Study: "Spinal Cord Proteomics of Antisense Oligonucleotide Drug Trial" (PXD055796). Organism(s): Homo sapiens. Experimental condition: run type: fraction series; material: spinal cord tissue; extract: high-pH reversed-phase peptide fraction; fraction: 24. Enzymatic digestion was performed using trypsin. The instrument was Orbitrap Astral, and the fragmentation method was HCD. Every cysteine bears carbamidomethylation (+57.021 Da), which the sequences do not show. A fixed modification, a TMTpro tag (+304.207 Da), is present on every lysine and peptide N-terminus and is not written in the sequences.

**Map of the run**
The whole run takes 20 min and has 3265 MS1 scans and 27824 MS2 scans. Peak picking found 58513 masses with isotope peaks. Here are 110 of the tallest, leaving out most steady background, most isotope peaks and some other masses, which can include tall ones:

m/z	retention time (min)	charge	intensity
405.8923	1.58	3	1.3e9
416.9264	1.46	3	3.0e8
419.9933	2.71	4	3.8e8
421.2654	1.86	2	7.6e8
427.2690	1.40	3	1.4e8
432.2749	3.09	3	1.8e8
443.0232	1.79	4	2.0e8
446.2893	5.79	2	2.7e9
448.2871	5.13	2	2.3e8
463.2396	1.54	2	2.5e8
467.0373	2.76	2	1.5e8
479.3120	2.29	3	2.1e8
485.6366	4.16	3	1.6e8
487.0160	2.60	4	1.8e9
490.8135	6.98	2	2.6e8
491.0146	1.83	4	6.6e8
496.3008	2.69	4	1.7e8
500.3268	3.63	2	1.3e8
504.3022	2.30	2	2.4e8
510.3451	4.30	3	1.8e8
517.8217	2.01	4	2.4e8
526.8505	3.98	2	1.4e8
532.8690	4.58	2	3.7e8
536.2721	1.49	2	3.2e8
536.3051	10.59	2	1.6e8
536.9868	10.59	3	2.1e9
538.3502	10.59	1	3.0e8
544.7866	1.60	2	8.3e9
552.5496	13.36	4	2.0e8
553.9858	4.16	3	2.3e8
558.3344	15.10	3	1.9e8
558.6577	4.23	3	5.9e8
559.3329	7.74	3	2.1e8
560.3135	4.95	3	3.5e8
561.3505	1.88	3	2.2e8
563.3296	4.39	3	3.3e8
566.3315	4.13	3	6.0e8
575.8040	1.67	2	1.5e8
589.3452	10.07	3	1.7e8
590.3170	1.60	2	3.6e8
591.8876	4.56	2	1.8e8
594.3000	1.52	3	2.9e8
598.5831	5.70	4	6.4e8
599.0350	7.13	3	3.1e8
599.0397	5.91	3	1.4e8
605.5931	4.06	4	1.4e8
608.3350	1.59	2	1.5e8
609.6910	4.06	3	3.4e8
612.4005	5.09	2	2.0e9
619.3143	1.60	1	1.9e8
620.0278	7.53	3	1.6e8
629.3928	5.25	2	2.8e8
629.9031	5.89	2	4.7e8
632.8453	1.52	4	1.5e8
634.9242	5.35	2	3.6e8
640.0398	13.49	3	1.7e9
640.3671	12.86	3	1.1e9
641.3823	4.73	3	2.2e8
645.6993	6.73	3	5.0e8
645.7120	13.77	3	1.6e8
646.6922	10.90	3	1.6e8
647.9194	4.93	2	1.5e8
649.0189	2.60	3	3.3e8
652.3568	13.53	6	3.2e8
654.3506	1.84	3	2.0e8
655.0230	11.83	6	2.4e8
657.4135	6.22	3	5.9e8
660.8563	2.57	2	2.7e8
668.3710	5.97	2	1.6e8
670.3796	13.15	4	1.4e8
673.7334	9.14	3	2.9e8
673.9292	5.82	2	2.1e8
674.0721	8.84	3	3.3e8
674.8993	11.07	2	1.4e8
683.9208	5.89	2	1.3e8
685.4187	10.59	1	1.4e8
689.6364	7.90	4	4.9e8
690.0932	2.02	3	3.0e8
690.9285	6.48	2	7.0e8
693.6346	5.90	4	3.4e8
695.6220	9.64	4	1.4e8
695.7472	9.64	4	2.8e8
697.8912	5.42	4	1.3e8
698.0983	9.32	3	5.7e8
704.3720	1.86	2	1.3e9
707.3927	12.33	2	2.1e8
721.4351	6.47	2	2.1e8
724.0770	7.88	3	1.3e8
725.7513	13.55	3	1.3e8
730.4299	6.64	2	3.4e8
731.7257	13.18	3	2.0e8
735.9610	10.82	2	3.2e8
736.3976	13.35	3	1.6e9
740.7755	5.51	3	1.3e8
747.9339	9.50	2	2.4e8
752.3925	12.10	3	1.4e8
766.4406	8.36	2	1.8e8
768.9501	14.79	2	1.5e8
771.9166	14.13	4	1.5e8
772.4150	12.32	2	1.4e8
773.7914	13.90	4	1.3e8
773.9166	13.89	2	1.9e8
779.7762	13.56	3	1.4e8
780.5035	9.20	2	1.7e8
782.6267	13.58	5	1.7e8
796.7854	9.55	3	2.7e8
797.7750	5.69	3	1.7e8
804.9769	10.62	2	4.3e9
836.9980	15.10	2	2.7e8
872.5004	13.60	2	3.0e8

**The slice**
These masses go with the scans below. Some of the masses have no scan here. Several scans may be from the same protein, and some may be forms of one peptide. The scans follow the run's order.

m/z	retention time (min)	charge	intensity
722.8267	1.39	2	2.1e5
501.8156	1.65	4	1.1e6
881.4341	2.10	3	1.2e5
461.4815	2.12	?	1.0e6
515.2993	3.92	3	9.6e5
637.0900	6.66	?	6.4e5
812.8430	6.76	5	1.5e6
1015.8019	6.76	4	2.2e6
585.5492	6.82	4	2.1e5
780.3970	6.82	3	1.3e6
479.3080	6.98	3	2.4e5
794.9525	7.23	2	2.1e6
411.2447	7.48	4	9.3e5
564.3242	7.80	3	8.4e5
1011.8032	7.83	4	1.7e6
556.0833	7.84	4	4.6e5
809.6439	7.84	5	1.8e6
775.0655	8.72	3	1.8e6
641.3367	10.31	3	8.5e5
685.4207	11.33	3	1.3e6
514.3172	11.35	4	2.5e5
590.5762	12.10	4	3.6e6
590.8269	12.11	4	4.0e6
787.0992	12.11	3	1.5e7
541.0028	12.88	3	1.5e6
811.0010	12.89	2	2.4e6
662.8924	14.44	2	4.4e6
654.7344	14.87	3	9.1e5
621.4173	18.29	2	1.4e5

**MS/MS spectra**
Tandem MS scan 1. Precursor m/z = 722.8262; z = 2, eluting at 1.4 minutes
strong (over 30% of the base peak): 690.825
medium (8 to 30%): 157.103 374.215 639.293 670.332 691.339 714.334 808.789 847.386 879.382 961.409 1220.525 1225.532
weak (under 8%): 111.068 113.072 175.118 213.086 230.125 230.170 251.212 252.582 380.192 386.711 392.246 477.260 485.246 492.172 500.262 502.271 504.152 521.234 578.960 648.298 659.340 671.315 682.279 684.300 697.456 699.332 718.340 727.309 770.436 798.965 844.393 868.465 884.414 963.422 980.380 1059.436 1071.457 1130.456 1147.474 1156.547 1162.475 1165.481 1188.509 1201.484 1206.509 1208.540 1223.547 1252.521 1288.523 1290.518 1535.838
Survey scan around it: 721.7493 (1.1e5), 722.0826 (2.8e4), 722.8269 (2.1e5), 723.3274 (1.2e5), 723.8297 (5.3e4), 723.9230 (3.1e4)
Identified fragments: 175.118 y1 +R, 374.215 y3 +QA, 502.271 y4 +Q, 718.340 y6 +SE, 727.309 b3 +DCM[Oxidation], 1071.457 b6 +SEQ, 485.246 y4-NH3, 847.386 y7-H2O, 961.409 y8-CH4SO, 879.382 b5-CH4SO, 1252.521 b8-H2O, 392.246 a1, 690.825 parent-CH4SO^2
Peptide matches:
1) DCM[Oxidation]SEQQAR (90%)
Protein: Cytochrome c oxidase assembly factor 4 homolog, mitochondrial (COA4, Q9NYJ1)

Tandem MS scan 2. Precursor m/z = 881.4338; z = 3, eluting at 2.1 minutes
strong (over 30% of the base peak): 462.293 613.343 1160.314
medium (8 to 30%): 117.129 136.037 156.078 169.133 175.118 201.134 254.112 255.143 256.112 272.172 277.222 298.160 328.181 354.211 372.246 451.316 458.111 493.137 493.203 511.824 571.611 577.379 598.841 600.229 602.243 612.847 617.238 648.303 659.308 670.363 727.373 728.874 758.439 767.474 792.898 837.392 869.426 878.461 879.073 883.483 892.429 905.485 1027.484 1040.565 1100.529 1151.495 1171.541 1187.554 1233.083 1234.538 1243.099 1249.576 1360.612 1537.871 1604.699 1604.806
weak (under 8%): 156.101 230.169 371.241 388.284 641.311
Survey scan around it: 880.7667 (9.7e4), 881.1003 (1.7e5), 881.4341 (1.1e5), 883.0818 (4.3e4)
Identified fragments: 175.118 y1 +R, 272.172 y2 +P, 371.241 y3 +V, 1187.554 y11, 462.293 b3^2 +KAN[Deamidated], 612.847 b6^2 +DGE, 727.373 b9^2 +GGD, 255.143 y2-NH3, 354.211 y3-NH3
Peptide matches:
1) KAN[Deamidated]DGEGGDEEAGTEEAVPR with an M+2 precursor (60%)
Protein: Cdc42 effector protein 4 (CDC42EP4, Q9H3Q1), if the peptide is right

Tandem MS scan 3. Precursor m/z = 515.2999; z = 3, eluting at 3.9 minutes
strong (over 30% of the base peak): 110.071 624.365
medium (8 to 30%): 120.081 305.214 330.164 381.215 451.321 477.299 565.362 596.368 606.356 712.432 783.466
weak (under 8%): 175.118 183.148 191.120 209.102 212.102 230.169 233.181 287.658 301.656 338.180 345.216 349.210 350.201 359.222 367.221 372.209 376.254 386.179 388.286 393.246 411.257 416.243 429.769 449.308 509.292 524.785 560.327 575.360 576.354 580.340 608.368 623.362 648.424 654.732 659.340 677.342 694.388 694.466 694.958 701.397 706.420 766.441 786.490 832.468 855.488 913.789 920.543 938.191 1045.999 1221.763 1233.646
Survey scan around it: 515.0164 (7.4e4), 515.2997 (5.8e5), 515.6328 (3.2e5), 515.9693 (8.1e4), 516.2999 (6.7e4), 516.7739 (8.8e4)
Identified fragments: 451.321 y1 +K, 565.362 y2 +N, 712.432 y3 +F, 783.466 y4 +A, 920.543 y5 +H, 376.254 b1 +A, 477.299 b2 +T, 624.365 b3 +F, 381.215 b4^2 +H, 832.468 b5 +A, 766.441 y4-NH3, 606.356 b3-H2O, 372.209 b4-H2O^2, 449.308 a2, 596.368 a3, 509.292 parent-H2O^3, 209.102 internal HA, 386.179 internal TFH, 110.071 imm. H, 120.081 imm. F, 305.214 intact tag
Peptide matches:
1) ATFHAFNK (99%)
Protein: Ribosomal protein S6 kinase alpha-5 (RPS6KA5, O75582)

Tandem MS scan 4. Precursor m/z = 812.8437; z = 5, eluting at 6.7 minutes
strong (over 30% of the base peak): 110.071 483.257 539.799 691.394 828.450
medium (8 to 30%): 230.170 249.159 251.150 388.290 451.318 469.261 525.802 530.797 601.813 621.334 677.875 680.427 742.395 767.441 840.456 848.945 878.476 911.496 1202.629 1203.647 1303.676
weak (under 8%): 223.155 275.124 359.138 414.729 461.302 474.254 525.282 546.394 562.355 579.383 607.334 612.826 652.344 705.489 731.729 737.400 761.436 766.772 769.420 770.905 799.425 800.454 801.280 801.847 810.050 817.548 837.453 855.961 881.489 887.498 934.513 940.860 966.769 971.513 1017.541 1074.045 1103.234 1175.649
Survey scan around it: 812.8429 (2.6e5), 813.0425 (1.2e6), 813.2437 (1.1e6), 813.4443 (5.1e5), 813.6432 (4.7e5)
Identified fragments: 451.318 y1 +K, 579.383 y2 +Q, 680.427 y3 +T, 840.456 y4 +C, 911.496 y5 +A, 1202.629 y8 +PGH, 601.813 y8^2, 1303.676 y9 +T, 652.344 y9^2, 731.729 y14^3, 769.420 y15^3 +L, 691.394 b4, 828.450 b5 +H, 414.729 b5^2, 483.257 b6^2 +H, 539.799 b7^2 +I, 621.334 b8^2 +Y, 677.875 b9^2 +L, 742.395 b10^2 +E, 770.905 b11^2 +G, 934.513 b14^2 +TLL, 767.441 b15^3 +K, 562.355 y2-NH3, 474.254 b6-H2O^2, 530.797 b7-H2O^2, 800.454 a5, 223.155 internal HI-CO, 251.150 internal HI, 275.124 internal HH, 359.138 internal PNM[Oxidation], 546.394 internal LK, 110.071 imm. H
Peptide matches:
1) ALSDHHIYLEGTLLKPNM[Oxidation]VTPGHACTQK (99%)
Protein: Fructose-bisphosphate aldolase A (ALDOA, P04075)

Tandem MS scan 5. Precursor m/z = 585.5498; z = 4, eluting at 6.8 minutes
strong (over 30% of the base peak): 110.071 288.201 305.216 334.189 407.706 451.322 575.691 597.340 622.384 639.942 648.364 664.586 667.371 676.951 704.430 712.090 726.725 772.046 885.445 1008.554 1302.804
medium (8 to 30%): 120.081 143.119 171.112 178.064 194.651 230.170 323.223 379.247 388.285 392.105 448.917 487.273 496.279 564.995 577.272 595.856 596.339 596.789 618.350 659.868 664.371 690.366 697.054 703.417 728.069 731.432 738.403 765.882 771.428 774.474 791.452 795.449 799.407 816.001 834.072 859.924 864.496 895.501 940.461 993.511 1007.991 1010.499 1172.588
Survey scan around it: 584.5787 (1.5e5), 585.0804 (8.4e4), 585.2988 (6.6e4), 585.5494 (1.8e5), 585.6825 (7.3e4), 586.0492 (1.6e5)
Identified fragments: 451.322 y1 +K, 622.384 y3 +GN, 596.339 b3 +YGA, 667.371 b4 +A, 885.445 b6 +M[Oxidation]A, 993.511 y7-H2O, 577.272 y8-H2O^2, 305.216 intact tag
Peptide matches:
1) YGAAM[Oxidation]ALGICCAGTGNK (90%)
Protein: 26S proteasome non-ATPase regulatory subunit 1 (PSMD1, Q99460)

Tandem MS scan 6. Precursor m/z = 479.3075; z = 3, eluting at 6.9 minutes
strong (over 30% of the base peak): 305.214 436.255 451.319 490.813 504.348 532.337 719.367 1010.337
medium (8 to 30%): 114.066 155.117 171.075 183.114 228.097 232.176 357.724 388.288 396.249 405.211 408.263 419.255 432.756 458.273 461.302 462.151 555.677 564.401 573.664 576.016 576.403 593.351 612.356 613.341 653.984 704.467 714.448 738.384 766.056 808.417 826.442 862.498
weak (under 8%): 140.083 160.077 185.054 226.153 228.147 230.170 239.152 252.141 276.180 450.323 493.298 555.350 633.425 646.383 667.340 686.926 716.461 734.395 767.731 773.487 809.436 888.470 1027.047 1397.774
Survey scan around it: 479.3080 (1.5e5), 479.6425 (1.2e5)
Identified fragments: 451.319 y1 +K, 564.401 y2 +I, 633.425 y3 +S[Dehydrated], 704.467 y4 +A, 396.249 y5^2 +S, 419.255 b2 +GG, 532.337 b3 +L, 773.487 y5-H2O, 714.448 b5-H2O, 504.348 a3, 228.097 internal SAS[Dehydrated], 305.214 intact tag
Peptide matches:
1) GGLISAS[Dehydrated]IK (60%)
2) GGLIS[Dehydrated]ASIK (30%)
The doubt is over which residue is modified.
Protein: Calpain-5 (CAPN5, O15484)

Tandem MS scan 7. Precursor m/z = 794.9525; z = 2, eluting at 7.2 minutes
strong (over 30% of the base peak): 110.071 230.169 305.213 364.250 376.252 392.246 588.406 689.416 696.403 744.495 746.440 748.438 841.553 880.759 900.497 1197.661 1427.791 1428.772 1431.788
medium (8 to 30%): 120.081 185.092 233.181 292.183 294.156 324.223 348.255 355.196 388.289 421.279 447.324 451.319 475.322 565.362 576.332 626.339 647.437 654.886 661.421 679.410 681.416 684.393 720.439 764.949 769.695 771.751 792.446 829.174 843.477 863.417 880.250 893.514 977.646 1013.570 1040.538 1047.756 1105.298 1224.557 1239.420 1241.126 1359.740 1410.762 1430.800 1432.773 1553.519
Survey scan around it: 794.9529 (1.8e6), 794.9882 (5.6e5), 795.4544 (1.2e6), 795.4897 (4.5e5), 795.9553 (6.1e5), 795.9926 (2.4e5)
Identified fragments: 451.319 y1 +K, 565.362 y2 +N, 696.403 y3 +M, 843.477 y4 +F, 900.497 y5 +G, 1013.570 y6 +I, 1197.661 y8 +PS, 392.246 b1 +S, 576.332 b3 +PS, 689.416 b4 +I, 746.440 b5 +G, 893.514 b6 +F, 364.250 a1, 661.421 a4, 355.196 internal PSIG, 120.081 imm. F, 305.213 intact tag
Peptide matches:
1) SPSIGFMNK (99%)
Protein: Ubiquitin-conjugating enzyme E2 H (UBE2H, P62256)

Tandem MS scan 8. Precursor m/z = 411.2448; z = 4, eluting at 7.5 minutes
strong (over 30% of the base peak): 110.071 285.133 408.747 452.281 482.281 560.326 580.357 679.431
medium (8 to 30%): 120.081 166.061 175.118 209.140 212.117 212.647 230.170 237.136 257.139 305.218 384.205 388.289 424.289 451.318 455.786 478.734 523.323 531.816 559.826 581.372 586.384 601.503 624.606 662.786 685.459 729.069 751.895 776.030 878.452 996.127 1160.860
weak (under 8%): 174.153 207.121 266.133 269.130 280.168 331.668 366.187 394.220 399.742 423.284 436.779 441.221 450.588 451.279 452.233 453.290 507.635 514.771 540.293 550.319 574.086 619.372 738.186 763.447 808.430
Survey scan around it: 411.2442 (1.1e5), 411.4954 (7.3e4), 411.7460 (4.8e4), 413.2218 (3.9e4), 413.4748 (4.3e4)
Identified fragments: 451.318 y1 +K, 580.357 y2 +E, 679.431 y3 +V, 408.747 y4^2 +H, 560.326 y7^2 +GVF, 452.281 b1 +F, 523.323 b2 +A, 482.281 b6^2, 531.816 b7^2 +V, 399.742 y4-H2O^2, 424.289 a1, 209.140 internal HV-CO, 237.136 internal HV, 257.139 internal FH-CO, 285.133 internal FH, 384.205 internal VFH, 441.221 internal GVFH, 110.071 imm. H, 120.081 imm. F
Peptide matches:
1) FAGVFHVEK (99%)
Protein: CD44 antigen (CD44, P16070)

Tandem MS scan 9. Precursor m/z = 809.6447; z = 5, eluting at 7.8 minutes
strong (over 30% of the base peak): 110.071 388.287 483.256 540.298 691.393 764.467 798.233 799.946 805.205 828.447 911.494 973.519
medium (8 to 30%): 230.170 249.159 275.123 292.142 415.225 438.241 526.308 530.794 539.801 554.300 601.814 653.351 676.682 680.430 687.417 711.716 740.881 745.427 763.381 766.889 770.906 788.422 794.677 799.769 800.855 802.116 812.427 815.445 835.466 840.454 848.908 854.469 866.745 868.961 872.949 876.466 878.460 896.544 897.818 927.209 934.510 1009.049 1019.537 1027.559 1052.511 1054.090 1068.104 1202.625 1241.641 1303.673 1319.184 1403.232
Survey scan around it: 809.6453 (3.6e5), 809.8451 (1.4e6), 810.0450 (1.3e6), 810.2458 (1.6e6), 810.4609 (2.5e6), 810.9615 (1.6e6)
Against scan 4, the neutral mass is about 16.00 Da lighter. Shared peaks include scan 4's b11^2, b14^2, y3, y4, y5, y8, y8^2 and y9.
Identified fragments: 680.430 y3 +TQK, 840.454 y4 +C, 911.494 y5 +A, 1202.625 y8 +PGH, 601.814 y8^2, 1303.673 y9 +T, 872.949 y13^2, 835.466 y17^3, 854.469 y18^3 +G, 691.393 b4, 828.447 b5 +H, 483.256 b6^2 +H, 539.801 b7^2 +I, 1241.641 b8 +Y, 770.906 b11^2 +LEG, 934.510 b14^2 +TLL, 530.794 b7-H2O^2, 812.427 b12-H2O^2, 868.961 b13-H2O^2, 292.142 internal PGH, 110.071 imm. H
Peptide matches:
1) ALSDHHIYLEGTLLKPNMVTPGHACTQK (99%)
Protein: Fructose-bisphosphate aldolase A (ALDOA, P04075)

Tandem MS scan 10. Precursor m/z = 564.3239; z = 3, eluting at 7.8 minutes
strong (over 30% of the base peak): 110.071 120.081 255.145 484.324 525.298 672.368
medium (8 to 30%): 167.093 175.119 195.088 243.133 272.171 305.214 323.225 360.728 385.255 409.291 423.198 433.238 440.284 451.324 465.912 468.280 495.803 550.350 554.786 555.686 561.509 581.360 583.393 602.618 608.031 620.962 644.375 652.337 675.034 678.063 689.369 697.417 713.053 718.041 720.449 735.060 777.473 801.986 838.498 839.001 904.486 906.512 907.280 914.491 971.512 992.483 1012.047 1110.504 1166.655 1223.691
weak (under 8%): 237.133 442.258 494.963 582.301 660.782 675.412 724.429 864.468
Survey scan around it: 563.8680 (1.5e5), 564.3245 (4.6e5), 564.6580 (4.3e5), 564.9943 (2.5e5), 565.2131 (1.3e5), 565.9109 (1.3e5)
Identified fragments: 175.119 y1 +R, 272.171 y2 +P, 385.255 y3 +I, 484.324 y4 +V, 583.393 y5 +V, 720.449 y6 +H, 360.728 y6^2, 777.473 y7 +G, 906.512 y8 +E, 1166.655 y10 +FI, 1223.691 y11 +G, 468.280 b1 +Y, 525.298 b2 +G, 672.368 b3 +F, 914.491 b5 +IE, 971.512 b6 +G, 554.786 b7^2 +H, 255.145 y2-NH3, 440.284 a1, 644.375 a3, 167.093 internal GH-CO, 195.088 internal GH, 237.133 internal HV, 243.133 internal IE, 423.198 internal EGHV, 110.071 imm. H, 120.081 imm. F, 305.214 intact tag
Peptide matches:
1) YGFIEGHVVIPR (99%)
Protein: CD44 antigen (CD44, P16070)

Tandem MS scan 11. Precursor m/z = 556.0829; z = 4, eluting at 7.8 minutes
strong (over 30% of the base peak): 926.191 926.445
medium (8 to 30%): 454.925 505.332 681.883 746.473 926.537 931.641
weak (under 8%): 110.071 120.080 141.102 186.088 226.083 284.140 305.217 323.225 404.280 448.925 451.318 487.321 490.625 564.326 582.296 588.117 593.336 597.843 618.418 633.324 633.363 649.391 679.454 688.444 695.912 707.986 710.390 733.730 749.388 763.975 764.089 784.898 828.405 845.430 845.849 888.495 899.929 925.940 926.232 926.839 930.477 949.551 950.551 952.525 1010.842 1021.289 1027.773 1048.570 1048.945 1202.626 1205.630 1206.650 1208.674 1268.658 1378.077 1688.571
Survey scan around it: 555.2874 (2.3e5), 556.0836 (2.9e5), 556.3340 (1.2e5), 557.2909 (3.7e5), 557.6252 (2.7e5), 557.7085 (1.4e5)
Identified fragments: 451.318 y1 +K, 597.843 y8^2, 633.363 y9^2 +A, 681.883 y10^2 +P, 454.925 y10^3, 404.280 b1 +V, 505.332 b2 +T, 618.418 b3 +L, 746.473 b4 +Q, 487.321 b2-H2O
Peptide matches:
1) VTLQIPASSLDANRK (99%)
Protein: Kinesin-like protein KIF13B (KIF13B, Q9NQT8)

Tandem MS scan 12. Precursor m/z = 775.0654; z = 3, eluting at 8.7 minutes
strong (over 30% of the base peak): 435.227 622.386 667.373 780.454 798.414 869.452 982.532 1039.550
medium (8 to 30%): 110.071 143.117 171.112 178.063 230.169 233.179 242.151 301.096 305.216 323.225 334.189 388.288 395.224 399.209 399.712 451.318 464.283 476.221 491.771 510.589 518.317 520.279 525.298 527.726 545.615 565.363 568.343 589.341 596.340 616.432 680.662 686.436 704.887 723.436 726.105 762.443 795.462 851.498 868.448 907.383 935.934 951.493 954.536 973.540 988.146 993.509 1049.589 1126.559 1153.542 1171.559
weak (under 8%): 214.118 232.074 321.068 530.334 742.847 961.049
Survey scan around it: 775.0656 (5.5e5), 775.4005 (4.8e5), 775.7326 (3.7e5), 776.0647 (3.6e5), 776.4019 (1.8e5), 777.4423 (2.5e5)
Against scan 5, the neutral mass is about 16.00 Da lighter. Shared peaks include that scan's b3, b4, y1 and y3. Moved by the same mass: that scan's b6 to 869.452.
Identified fragments: 451.318 y1 +K, 565.363 y2 +N, 622.386 y3 +G, 723.436 y4 +T, 780.454 y5 +G, 851.498 y6 +A, 1171.559 y8 +CC, 525.298 b2 +YG, 596.340 b3 +A, 667.373 b4 +A, 798.414 b5 +M, 869.452 b6 +A, 982.532 b7 +L, 1039.550 b8 +G, 762.443 y5-H2O, 993.509 y7-H2O, 1153.542 y8-H2O, 568.343 a3, 954.536 a7, 143.117 internal LG-CO, 171.112 internal LG, 232.074 internal CA, 242.151 internal ALG, 321.068 internal CC, 305.216 intact tag
Peptide matches:
1) YGAAMALGICCAGTGNK (99%)
Protein: 26S proteasome non-ATPase regulatory subunit 1 (PSMD1, Q99460)

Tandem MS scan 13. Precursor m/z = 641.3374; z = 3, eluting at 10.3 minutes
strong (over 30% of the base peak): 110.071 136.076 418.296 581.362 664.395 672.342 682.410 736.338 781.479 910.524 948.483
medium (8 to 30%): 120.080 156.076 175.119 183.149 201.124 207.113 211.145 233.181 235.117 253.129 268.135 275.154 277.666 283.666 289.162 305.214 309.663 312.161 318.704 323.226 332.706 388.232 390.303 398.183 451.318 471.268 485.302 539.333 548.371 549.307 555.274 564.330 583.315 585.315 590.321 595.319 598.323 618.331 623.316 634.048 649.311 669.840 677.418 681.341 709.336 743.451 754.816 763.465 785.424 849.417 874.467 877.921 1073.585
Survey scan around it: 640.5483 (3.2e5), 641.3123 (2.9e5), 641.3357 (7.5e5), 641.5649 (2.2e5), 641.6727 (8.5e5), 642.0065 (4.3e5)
Identified fragments: 175.119 y1 +R, 289.162 y3 +GG, 388.232 y4 +V, 268.135 y5^2 +M[Oxidation], 649.311 y6 +N, 736.338 y7 +S, 849.417 y8 +L, 418.296 b1 +L, 581.362 b2 +Y, 682.410 b3 +T, 781.479 b4 +V, 910.524 b5 +E, 1073.585 b6 +Y, 471.268 y5-CH4SO, 585.315 y6-CH4SO, 672.342 y7-CH4SO, 785.424 y8-CH4SO, 664.395 b3-H2O, 763.465 b4-H2O, 390.303 a1, 201.124 internal TV, 136.076 imm. Y, 305.214 intact tag
Peptide matches:
1) LYTVEYLSNM[Oxidation]VGGR (99%)
Protein: Bleomycin hydrolase (BLMH, Q13867)

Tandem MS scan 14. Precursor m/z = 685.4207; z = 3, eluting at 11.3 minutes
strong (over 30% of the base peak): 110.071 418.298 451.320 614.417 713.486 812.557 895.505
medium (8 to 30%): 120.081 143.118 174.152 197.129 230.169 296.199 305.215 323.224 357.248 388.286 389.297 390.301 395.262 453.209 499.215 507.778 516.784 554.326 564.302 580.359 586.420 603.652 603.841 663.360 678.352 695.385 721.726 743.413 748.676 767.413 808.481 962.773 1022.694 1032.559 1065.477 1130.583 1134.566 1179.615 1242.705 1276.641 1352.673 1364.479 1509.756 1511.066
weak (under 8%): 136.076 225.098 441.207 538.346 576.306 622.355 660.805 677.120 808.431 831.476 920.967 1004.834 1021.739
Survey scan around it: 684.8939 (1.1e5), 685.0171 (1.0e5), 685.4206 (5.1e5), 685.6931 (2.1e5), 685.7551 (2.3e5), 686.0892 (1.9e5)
Identified fragments: 451.320 y1 +K, 580.359 y2 +E, 695.385 y3 +D, 808.481 y4 +L, 895.505 y5 +S, 1032.559 y6 +H, 516.784 y6^2, 1242.705 y8 +PL, 418.298 b1 +L, 614.417 b3 +PV, 713.486 b4 +V, 812.557 b5 +V, 1022.694 b7 +PL, 678.352 y3-NH3, 507.778 y6-H2O^2, 390.301 a1, 586.420 a3, 197.129 internal PV, 225.098 internal HS, 296.199 internal PVV, 395.262 internal PVVV, 453.209 internal HSLD, 110.071 imm. H, 305.215 intact tag
Peptide matches:
1) LPVVVPLHSLDEK (99%)
Protein: ATP-dependent clpX-like chaperone, mitochondrial (CLPX, O76031)

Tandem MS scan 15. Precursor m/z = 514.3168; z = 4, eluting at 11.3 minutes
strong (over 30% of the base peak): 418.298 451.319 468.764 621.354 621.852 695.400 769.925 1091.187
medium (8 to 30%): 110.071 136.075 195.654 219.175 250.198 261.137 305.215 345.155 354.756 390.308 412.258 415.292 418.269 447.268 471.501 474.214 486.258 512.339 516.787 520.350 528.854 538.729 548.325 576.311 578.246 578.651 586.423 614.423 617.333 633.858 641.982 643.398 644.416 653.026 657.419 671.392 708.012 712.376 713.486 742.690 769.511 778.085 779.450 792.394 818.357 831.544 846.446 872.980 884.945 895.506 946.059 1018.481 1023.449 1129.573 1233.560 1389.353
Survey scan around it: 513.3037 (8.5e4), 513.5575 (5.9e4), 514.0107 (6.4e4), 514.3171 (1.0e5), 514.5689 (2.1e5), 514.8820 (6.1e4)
The same neutral mass as scan 14, in a different charge state and at about the same time. Recurring here: that scan's b1, b3, b4, y1, y3, y5 and y6^2.
Identified fragments: 451.319 y1 +K, 695.400 y3 +DE, 895.506 y5 +SL, 516.787 y6^2 +H, 621.852 y8^2 +PL, 671.392 y9^2 +V, 418.298 b1 +L, 614.423 b3 +PV, 713.486 b4 +V, 390.308 a1, 586.423 a3, 110.071 imm. H, 305.215 intact tag
Peptide matches:
1) LPVVVPLHSLDEK (99%)
Protein: ATP-dependent clpX-like chaperone, mitochondrial (CLPX, O76031)

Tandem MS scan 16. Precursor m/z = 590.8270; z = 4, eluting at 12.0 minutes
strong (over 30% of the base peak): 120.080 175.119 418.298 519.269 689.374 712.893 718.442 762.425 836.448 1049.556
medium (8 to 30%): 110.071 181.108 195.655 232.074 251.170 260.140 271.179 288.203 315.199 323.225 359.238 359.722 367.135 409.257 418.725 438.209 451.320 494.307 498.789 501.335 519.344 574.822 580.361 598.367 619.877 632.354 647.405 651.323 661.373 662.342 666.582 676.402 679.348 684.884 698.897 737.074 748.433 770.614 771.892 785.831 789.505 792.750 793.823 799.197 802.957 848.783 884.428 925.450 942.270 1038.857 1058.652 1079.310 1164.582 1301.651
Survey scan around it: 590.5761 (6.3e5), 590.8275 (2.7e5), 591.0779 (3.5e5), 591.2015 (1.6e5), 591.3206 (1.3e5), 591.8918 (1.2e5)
Identified fragments: 175.119 y1 +R, 288.203 y2 +L, 359.238 y3 +A, 519.269 y4 +C, 260.140 y4^2, 632.354 y5 +L, 689.374 y6 +G, 836.448 y7 +F, 418.725 y7^2, 1049.556 y10 +GGV, 1164.582 y11 +D, 1301.651 y12 +H, 651.323 y12^2, 771.892 y15^2 +LGA, 418.298 b1 +I, 519.344 b2 +T, 647.405 b3 +Q, 718.442 b4 +A, 1058.652 b8, 598.367 b9^2 +H, 712.893 b12^2 +DGG, 762.425 b13^2 +V, 271.179 y2-NH3, 501.335 b2-H2O, 232.074 internal CA, 367.135 internal HDGG, 110.071 imm. H, 120.080 imm. F
Peptide matches:
1) ITQAVLGAHDGGVFGLCALR with an M+1 precursor (99%)
Protein: Echinoderm microtubule-associated protein-like 2 (EML2, O95834)

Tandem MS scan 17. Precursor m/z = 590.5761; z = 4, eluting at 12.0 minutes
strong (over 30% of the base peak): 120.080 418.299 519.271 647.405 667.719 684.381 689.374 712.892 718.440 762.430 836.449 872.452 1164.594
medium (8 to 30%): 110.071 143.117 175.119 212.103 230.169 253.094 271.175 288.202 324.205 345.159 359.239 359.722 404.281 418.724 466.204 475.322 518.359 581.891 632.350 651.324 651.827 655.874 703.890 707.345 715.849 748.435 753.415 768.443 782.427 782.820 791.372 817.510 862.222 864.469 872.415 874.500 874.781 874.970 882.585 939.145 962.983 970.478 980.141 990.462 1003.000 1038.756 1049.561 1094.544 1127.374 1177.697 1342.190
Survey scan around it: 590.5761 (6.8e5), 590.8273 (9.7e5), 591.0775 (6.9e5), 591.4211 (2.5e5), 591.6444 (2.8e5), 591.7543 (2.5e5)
Identified fragments: 175.119 y1 +R, 288.202 y2 +L, 359.239 y3 +A, 519.271 y4 +C, 632.350 y5 +L, 689.374 y6 +G, 836.449 y7 +F, 418.724 y7^2, 1049.561 y10 +GGV, 1164.594 y11 +D, 651.324 y12^2 +H, 418.299 b1 +I, 647.405 b3 +TQ, 718.440 b4 +A, 817.510 b5 +V, 655.874 b10^2, 684.381 b11^2 +G, 712.892 b12^2 +G, 762.430 b13^2 +V, 864.469 b15^2 +FG, 271.175 y2-NH3, 962.983 y19-NH3^2, 1177.697 b9-H2O, 703.890 b12-H2O^2, 753.415 b13-H2O^2, 253.094 internal HD, 345.159 internal LCA, 110.071 imm. H, 120.080 imm. F, 651.827 y12^2 isotope
Peptide matches:
1) ITQAVLGAHDGGVFGLCALR (99%)
Protein: Echinoderm microtubule-associated protein-like 2 (EML2, O95834)

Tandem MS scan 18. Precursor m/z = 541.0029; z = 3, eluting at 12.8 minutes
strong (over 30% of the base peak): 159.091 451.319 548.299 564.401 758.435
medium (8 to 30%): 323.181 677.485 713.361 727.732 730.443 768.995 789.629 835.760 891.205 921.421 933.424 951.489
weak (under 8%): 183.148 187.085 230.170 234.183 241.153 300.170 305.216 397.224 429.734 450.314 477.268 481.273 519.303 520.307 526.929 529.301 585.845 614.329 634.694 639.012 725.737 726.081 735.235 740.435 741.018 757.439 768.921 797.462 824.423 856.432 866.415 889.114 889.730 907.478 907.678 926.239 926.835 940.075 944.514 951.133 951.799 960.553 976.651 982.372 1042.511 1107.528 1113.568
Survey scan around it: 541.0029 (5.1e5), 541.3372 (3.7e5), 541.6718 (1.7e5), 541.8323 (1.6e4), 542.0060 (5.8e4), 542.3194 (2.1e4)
Identified fragments: 451.319 y1 +K, 564.401 y2 +L, 677.485 y3 +L, 976.651 y5 +LW, 548.299 b3 +DGA, 758.435 b5 +PL, 944.514 b6 +W, 520.307 a3, 730.443 a5, 300.170 internal LW, 397.224 internal PLW, 159.091 imm. W, 305.216 intact tag
Peptide matches:
1) DGAPLWLLK (99%)
Protein: F-box only protein 2 (FBXO2, Q9UK22)

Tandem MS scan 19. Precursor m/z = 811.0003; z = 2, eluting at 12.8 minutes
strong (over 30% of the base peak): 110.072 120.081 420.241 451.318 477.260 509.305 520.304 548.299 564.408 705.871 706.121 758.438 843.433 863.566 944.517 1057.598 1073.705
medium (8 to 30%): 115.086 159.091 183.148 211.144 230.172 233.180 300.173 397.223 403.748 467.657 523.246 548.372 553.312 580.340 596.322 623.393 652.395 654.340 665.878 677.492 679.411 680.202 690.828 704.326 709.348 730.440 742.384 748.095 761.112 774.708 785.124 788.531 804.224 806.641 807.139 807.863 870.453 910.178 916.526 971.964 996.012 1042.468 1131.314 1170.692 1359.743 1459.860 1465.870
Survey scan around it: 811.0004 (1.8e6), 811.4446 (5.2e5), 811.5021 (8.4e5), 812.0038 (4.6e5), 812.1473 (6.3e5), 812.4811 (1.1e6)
Same neutral mass as scan 18, in a different charge state and at about the same time. The peaks in common include that scan's b3, b5, b6, y1, y2 and y3.
Identified fragments: 451.318 y1 +K, 564.408 y2 +L, 677.492 y3 +L, 863.566 y4 +W, 1073.705 y6 +PL, 420.241 b1 +D, 477.260 b2 +G, 548.299 b3 +A, 758.438 b5 +PL, 944.517 b6 +W, 1057.598 b7 +L, 1170.692 b8 +L, 520.304 a3, 730.440 a5, 916.526 a6, 397.223 internal PLW, 623.393 internal PLWLL, 159.091 imm. W
Peptide matches:
1) DGAPLWLLK (99%)
Protein: F-box only protein 2 (FBXO2, Q9UK22)

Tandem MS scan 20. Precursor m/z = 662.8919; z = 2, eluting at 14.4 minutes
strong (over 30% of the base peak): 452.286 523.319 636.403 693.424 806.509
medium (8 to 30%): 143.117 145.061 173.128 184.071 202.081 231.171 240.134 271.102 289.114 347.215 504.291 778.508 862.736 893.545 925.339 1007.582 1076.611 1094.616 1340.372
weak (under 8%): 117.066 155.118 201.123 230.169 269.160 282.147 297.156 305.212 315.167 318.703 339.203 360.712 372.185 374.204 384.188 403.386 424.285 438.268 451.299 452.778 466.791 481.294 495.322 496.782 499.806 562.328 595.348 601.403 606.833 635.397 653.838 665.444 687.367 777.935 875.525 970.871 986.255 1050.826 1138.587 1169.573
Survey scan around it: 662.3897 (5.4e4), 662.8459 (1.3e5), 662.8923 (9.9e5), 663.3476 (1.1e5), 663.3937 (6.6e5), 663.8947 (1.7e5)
Identified fragments: 231.171 y2 +LV, 452.286 b1 +F, 523.319 b2 +A, 636.403 b3 +L, 693.424 b4 +G, 806.509 b5 +L, 893.545 b6 +S, 1007.582 b8 +GG, 1094.616 b9 +S, 875.525 b6-H2O, 1076.611 b9-H2O, 424.285 a1, 495.322 a2, 117.066 internal SG-CO, 145.061 internal SG, 173.128 internal LS-CO, 184.071 internal SGG-H2O, 201.123 internal LS, 202.081 internal SGG, 289.114 internal SGGS, 315.167 internal GLSG, 305.212 intact tag
Peptide matches:
1) FALGLSGGSLV (99%)
Protein: 6-phosphogluconolactonase (PGLS, O95336)

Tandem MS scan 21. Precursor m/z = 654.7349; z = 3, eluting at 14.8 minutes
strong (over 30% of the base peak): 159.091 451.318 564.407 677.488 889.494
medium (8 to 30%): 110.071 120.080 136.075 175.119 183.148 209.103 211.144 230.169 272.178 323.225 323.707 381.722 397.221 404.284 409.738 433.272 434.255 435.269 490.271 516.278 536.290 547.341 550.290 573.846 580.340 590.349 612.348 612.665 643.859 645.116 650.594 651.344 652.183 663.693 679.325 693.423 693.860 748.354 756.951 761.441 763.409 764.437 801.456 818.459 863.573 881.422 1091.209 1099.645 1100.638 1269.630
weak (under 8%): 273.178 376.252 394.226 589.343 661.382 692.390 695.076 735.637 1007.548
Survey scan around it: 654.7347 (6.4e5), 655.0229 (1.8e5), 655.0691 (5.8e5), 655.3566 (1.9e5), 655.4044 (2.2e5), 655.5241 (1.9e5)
Compared with scan 18, this peptide measures about 341.20 Da heavier. Recurring here: that scan's y1, y2 and y3. Moved by the same mass: that scan's b3 to 889.494 (b6 here), b5 to 1099.645 (b8 here).
Identified fragments: 451.318 y1 +K, 564.407 y2 +L, 677.488 y3 +L, 863.573 y4 +W, 434.255 b1 +E, 547.341 b2 +L, 761.441 b4 +VD, 818.459 b5 +G, 889.494 b6 +A, 1099.645 b8 +PL, 183.148 internal PL-CO, 211.144 internal PL, 397.221 internal PLW, 159.091 imm. W
Peptide matches:
1) ELVDGAPLWLLK (99%)
Protein: F-box only protein 2 (FBXO2, Q9UK22)

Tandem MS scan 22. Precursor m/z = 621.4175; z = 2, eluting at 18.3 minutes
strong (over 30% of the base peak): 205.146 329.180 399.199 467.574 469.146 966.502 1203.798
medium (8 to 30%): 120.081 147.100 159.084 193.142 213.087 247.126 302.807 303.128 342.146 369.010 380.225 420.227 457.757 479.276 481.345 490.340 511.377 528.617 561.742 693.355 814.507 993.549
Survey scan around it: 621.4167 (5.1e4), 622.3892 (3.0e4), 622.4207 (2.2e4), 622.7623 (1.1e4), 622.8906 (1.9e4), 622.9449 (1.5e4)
Identified fragments: no ion series assigned
Peptide matches: none found

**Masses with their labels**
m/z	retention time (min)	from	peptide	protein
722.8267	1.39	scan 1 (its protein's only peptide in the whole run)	DCM[Oxidation]SEQQAR	COA4 (rests on one peptide)
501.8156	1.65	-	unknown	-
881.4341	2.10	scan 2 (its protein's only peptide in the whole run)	KAN[Deamidated]DGEGGDEEAGTEEAVPR with an M+2 precursor (uncertain)	CDC42EP4, if the peptide is right (rests on one peptide)
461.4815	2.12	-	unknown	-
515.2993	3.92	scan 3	ATFHAFNK	RPS6KA5
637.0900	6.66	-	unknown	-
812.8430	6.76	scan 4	ALSDHHIYLEGTLLKPNM[Oxidation]VTPGHACTQK	ALDOA
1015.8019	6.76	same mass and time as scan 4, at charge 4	ALSDHHIYLEGTLLKPNM[Oxidation]VTPGHACTQK	ALDOA
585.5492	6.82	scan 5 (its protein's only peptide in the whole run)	YGAAM[Oxidation]ALGICCAGTGNK	PSMD1 (rests on one peptide)
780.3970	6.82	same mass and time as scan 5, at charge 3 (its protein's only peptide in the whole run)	YGAAM[Oxidation]ALGICCAGTGNK	PSMD1 (rests on one peptide)
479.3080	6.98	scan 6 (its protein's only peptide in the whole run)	GGLISAS[Dehydrated]IK (site uncertain)	CAPN5 (rests on one peptide)
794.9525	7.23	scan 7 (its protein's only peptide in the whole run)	SPSIGFMNK	UBE2H (rests on one peptide)
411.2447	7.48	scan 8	FAGVFHVEK	CD44
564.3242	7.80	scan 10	YGFIEGHVVIPR	CD44
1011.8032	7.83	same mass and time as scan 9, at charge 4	ALSDHHIYLEGTLLKPNMVTPGHACTQK	ALDOA
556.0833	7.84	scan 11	VTLQIPASSLDANRK	KIF13B
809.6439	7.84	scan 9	ALSDHHIYLEGTLLKPNMVTPGHACTQK	ALDOA
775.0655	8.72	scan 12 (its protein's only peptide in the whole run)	YGAAMALGICCAGTGNK	PSMD1 (rests on one peptide)
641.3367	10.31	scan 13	LYTVEYLSNM[Oxidation]VGGR	BLMH
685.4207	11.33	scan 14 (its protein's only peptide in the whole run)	LPVVVPLHSLDEK	CLPX (rests on one peptide)
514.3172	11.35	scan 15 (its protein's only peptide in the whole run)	LPVVVPLHSLDEK	CLPX (rests on one peptide)
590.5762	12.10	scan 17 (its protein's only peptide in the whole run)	ITQAVLGAHDGGVFGLCALR	EML2 (rests on one peptide)
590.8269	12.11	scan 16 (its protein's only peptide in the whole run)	ITQAVLGAHDGGVFGLCALR with an M+1 precursor	EML2 (rests on one peptide)
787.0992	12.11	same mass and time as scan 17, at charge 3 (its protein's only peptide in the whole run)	ITQAVLGAHDGGVFGLCALR	EML2 (rests on one peptide)
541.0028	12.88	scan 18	DGAPLWLLK	FBXO2
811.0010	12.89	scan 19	DGAPLWLLK	FBXO2
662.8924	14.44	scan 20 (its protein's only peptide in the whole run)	FALGLSGGSLV	PGLS (rests on one peptide)
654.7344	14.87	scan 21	ELVDGAPLWLLK	FBXO2
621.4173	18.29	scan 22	unknown	-

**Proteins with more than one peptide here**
- Scans 8 and 10: 2 peptides of CD44 antigen (CD44, P16070). These scans cover residues 30-38 and 79-90 of its 742 residues.
- Scans 18, 19 and 21: 2 peptides of F-box only protein 2 (FBXO2, Q9UK22). These scans cover residues 80-91 of its 296 residues.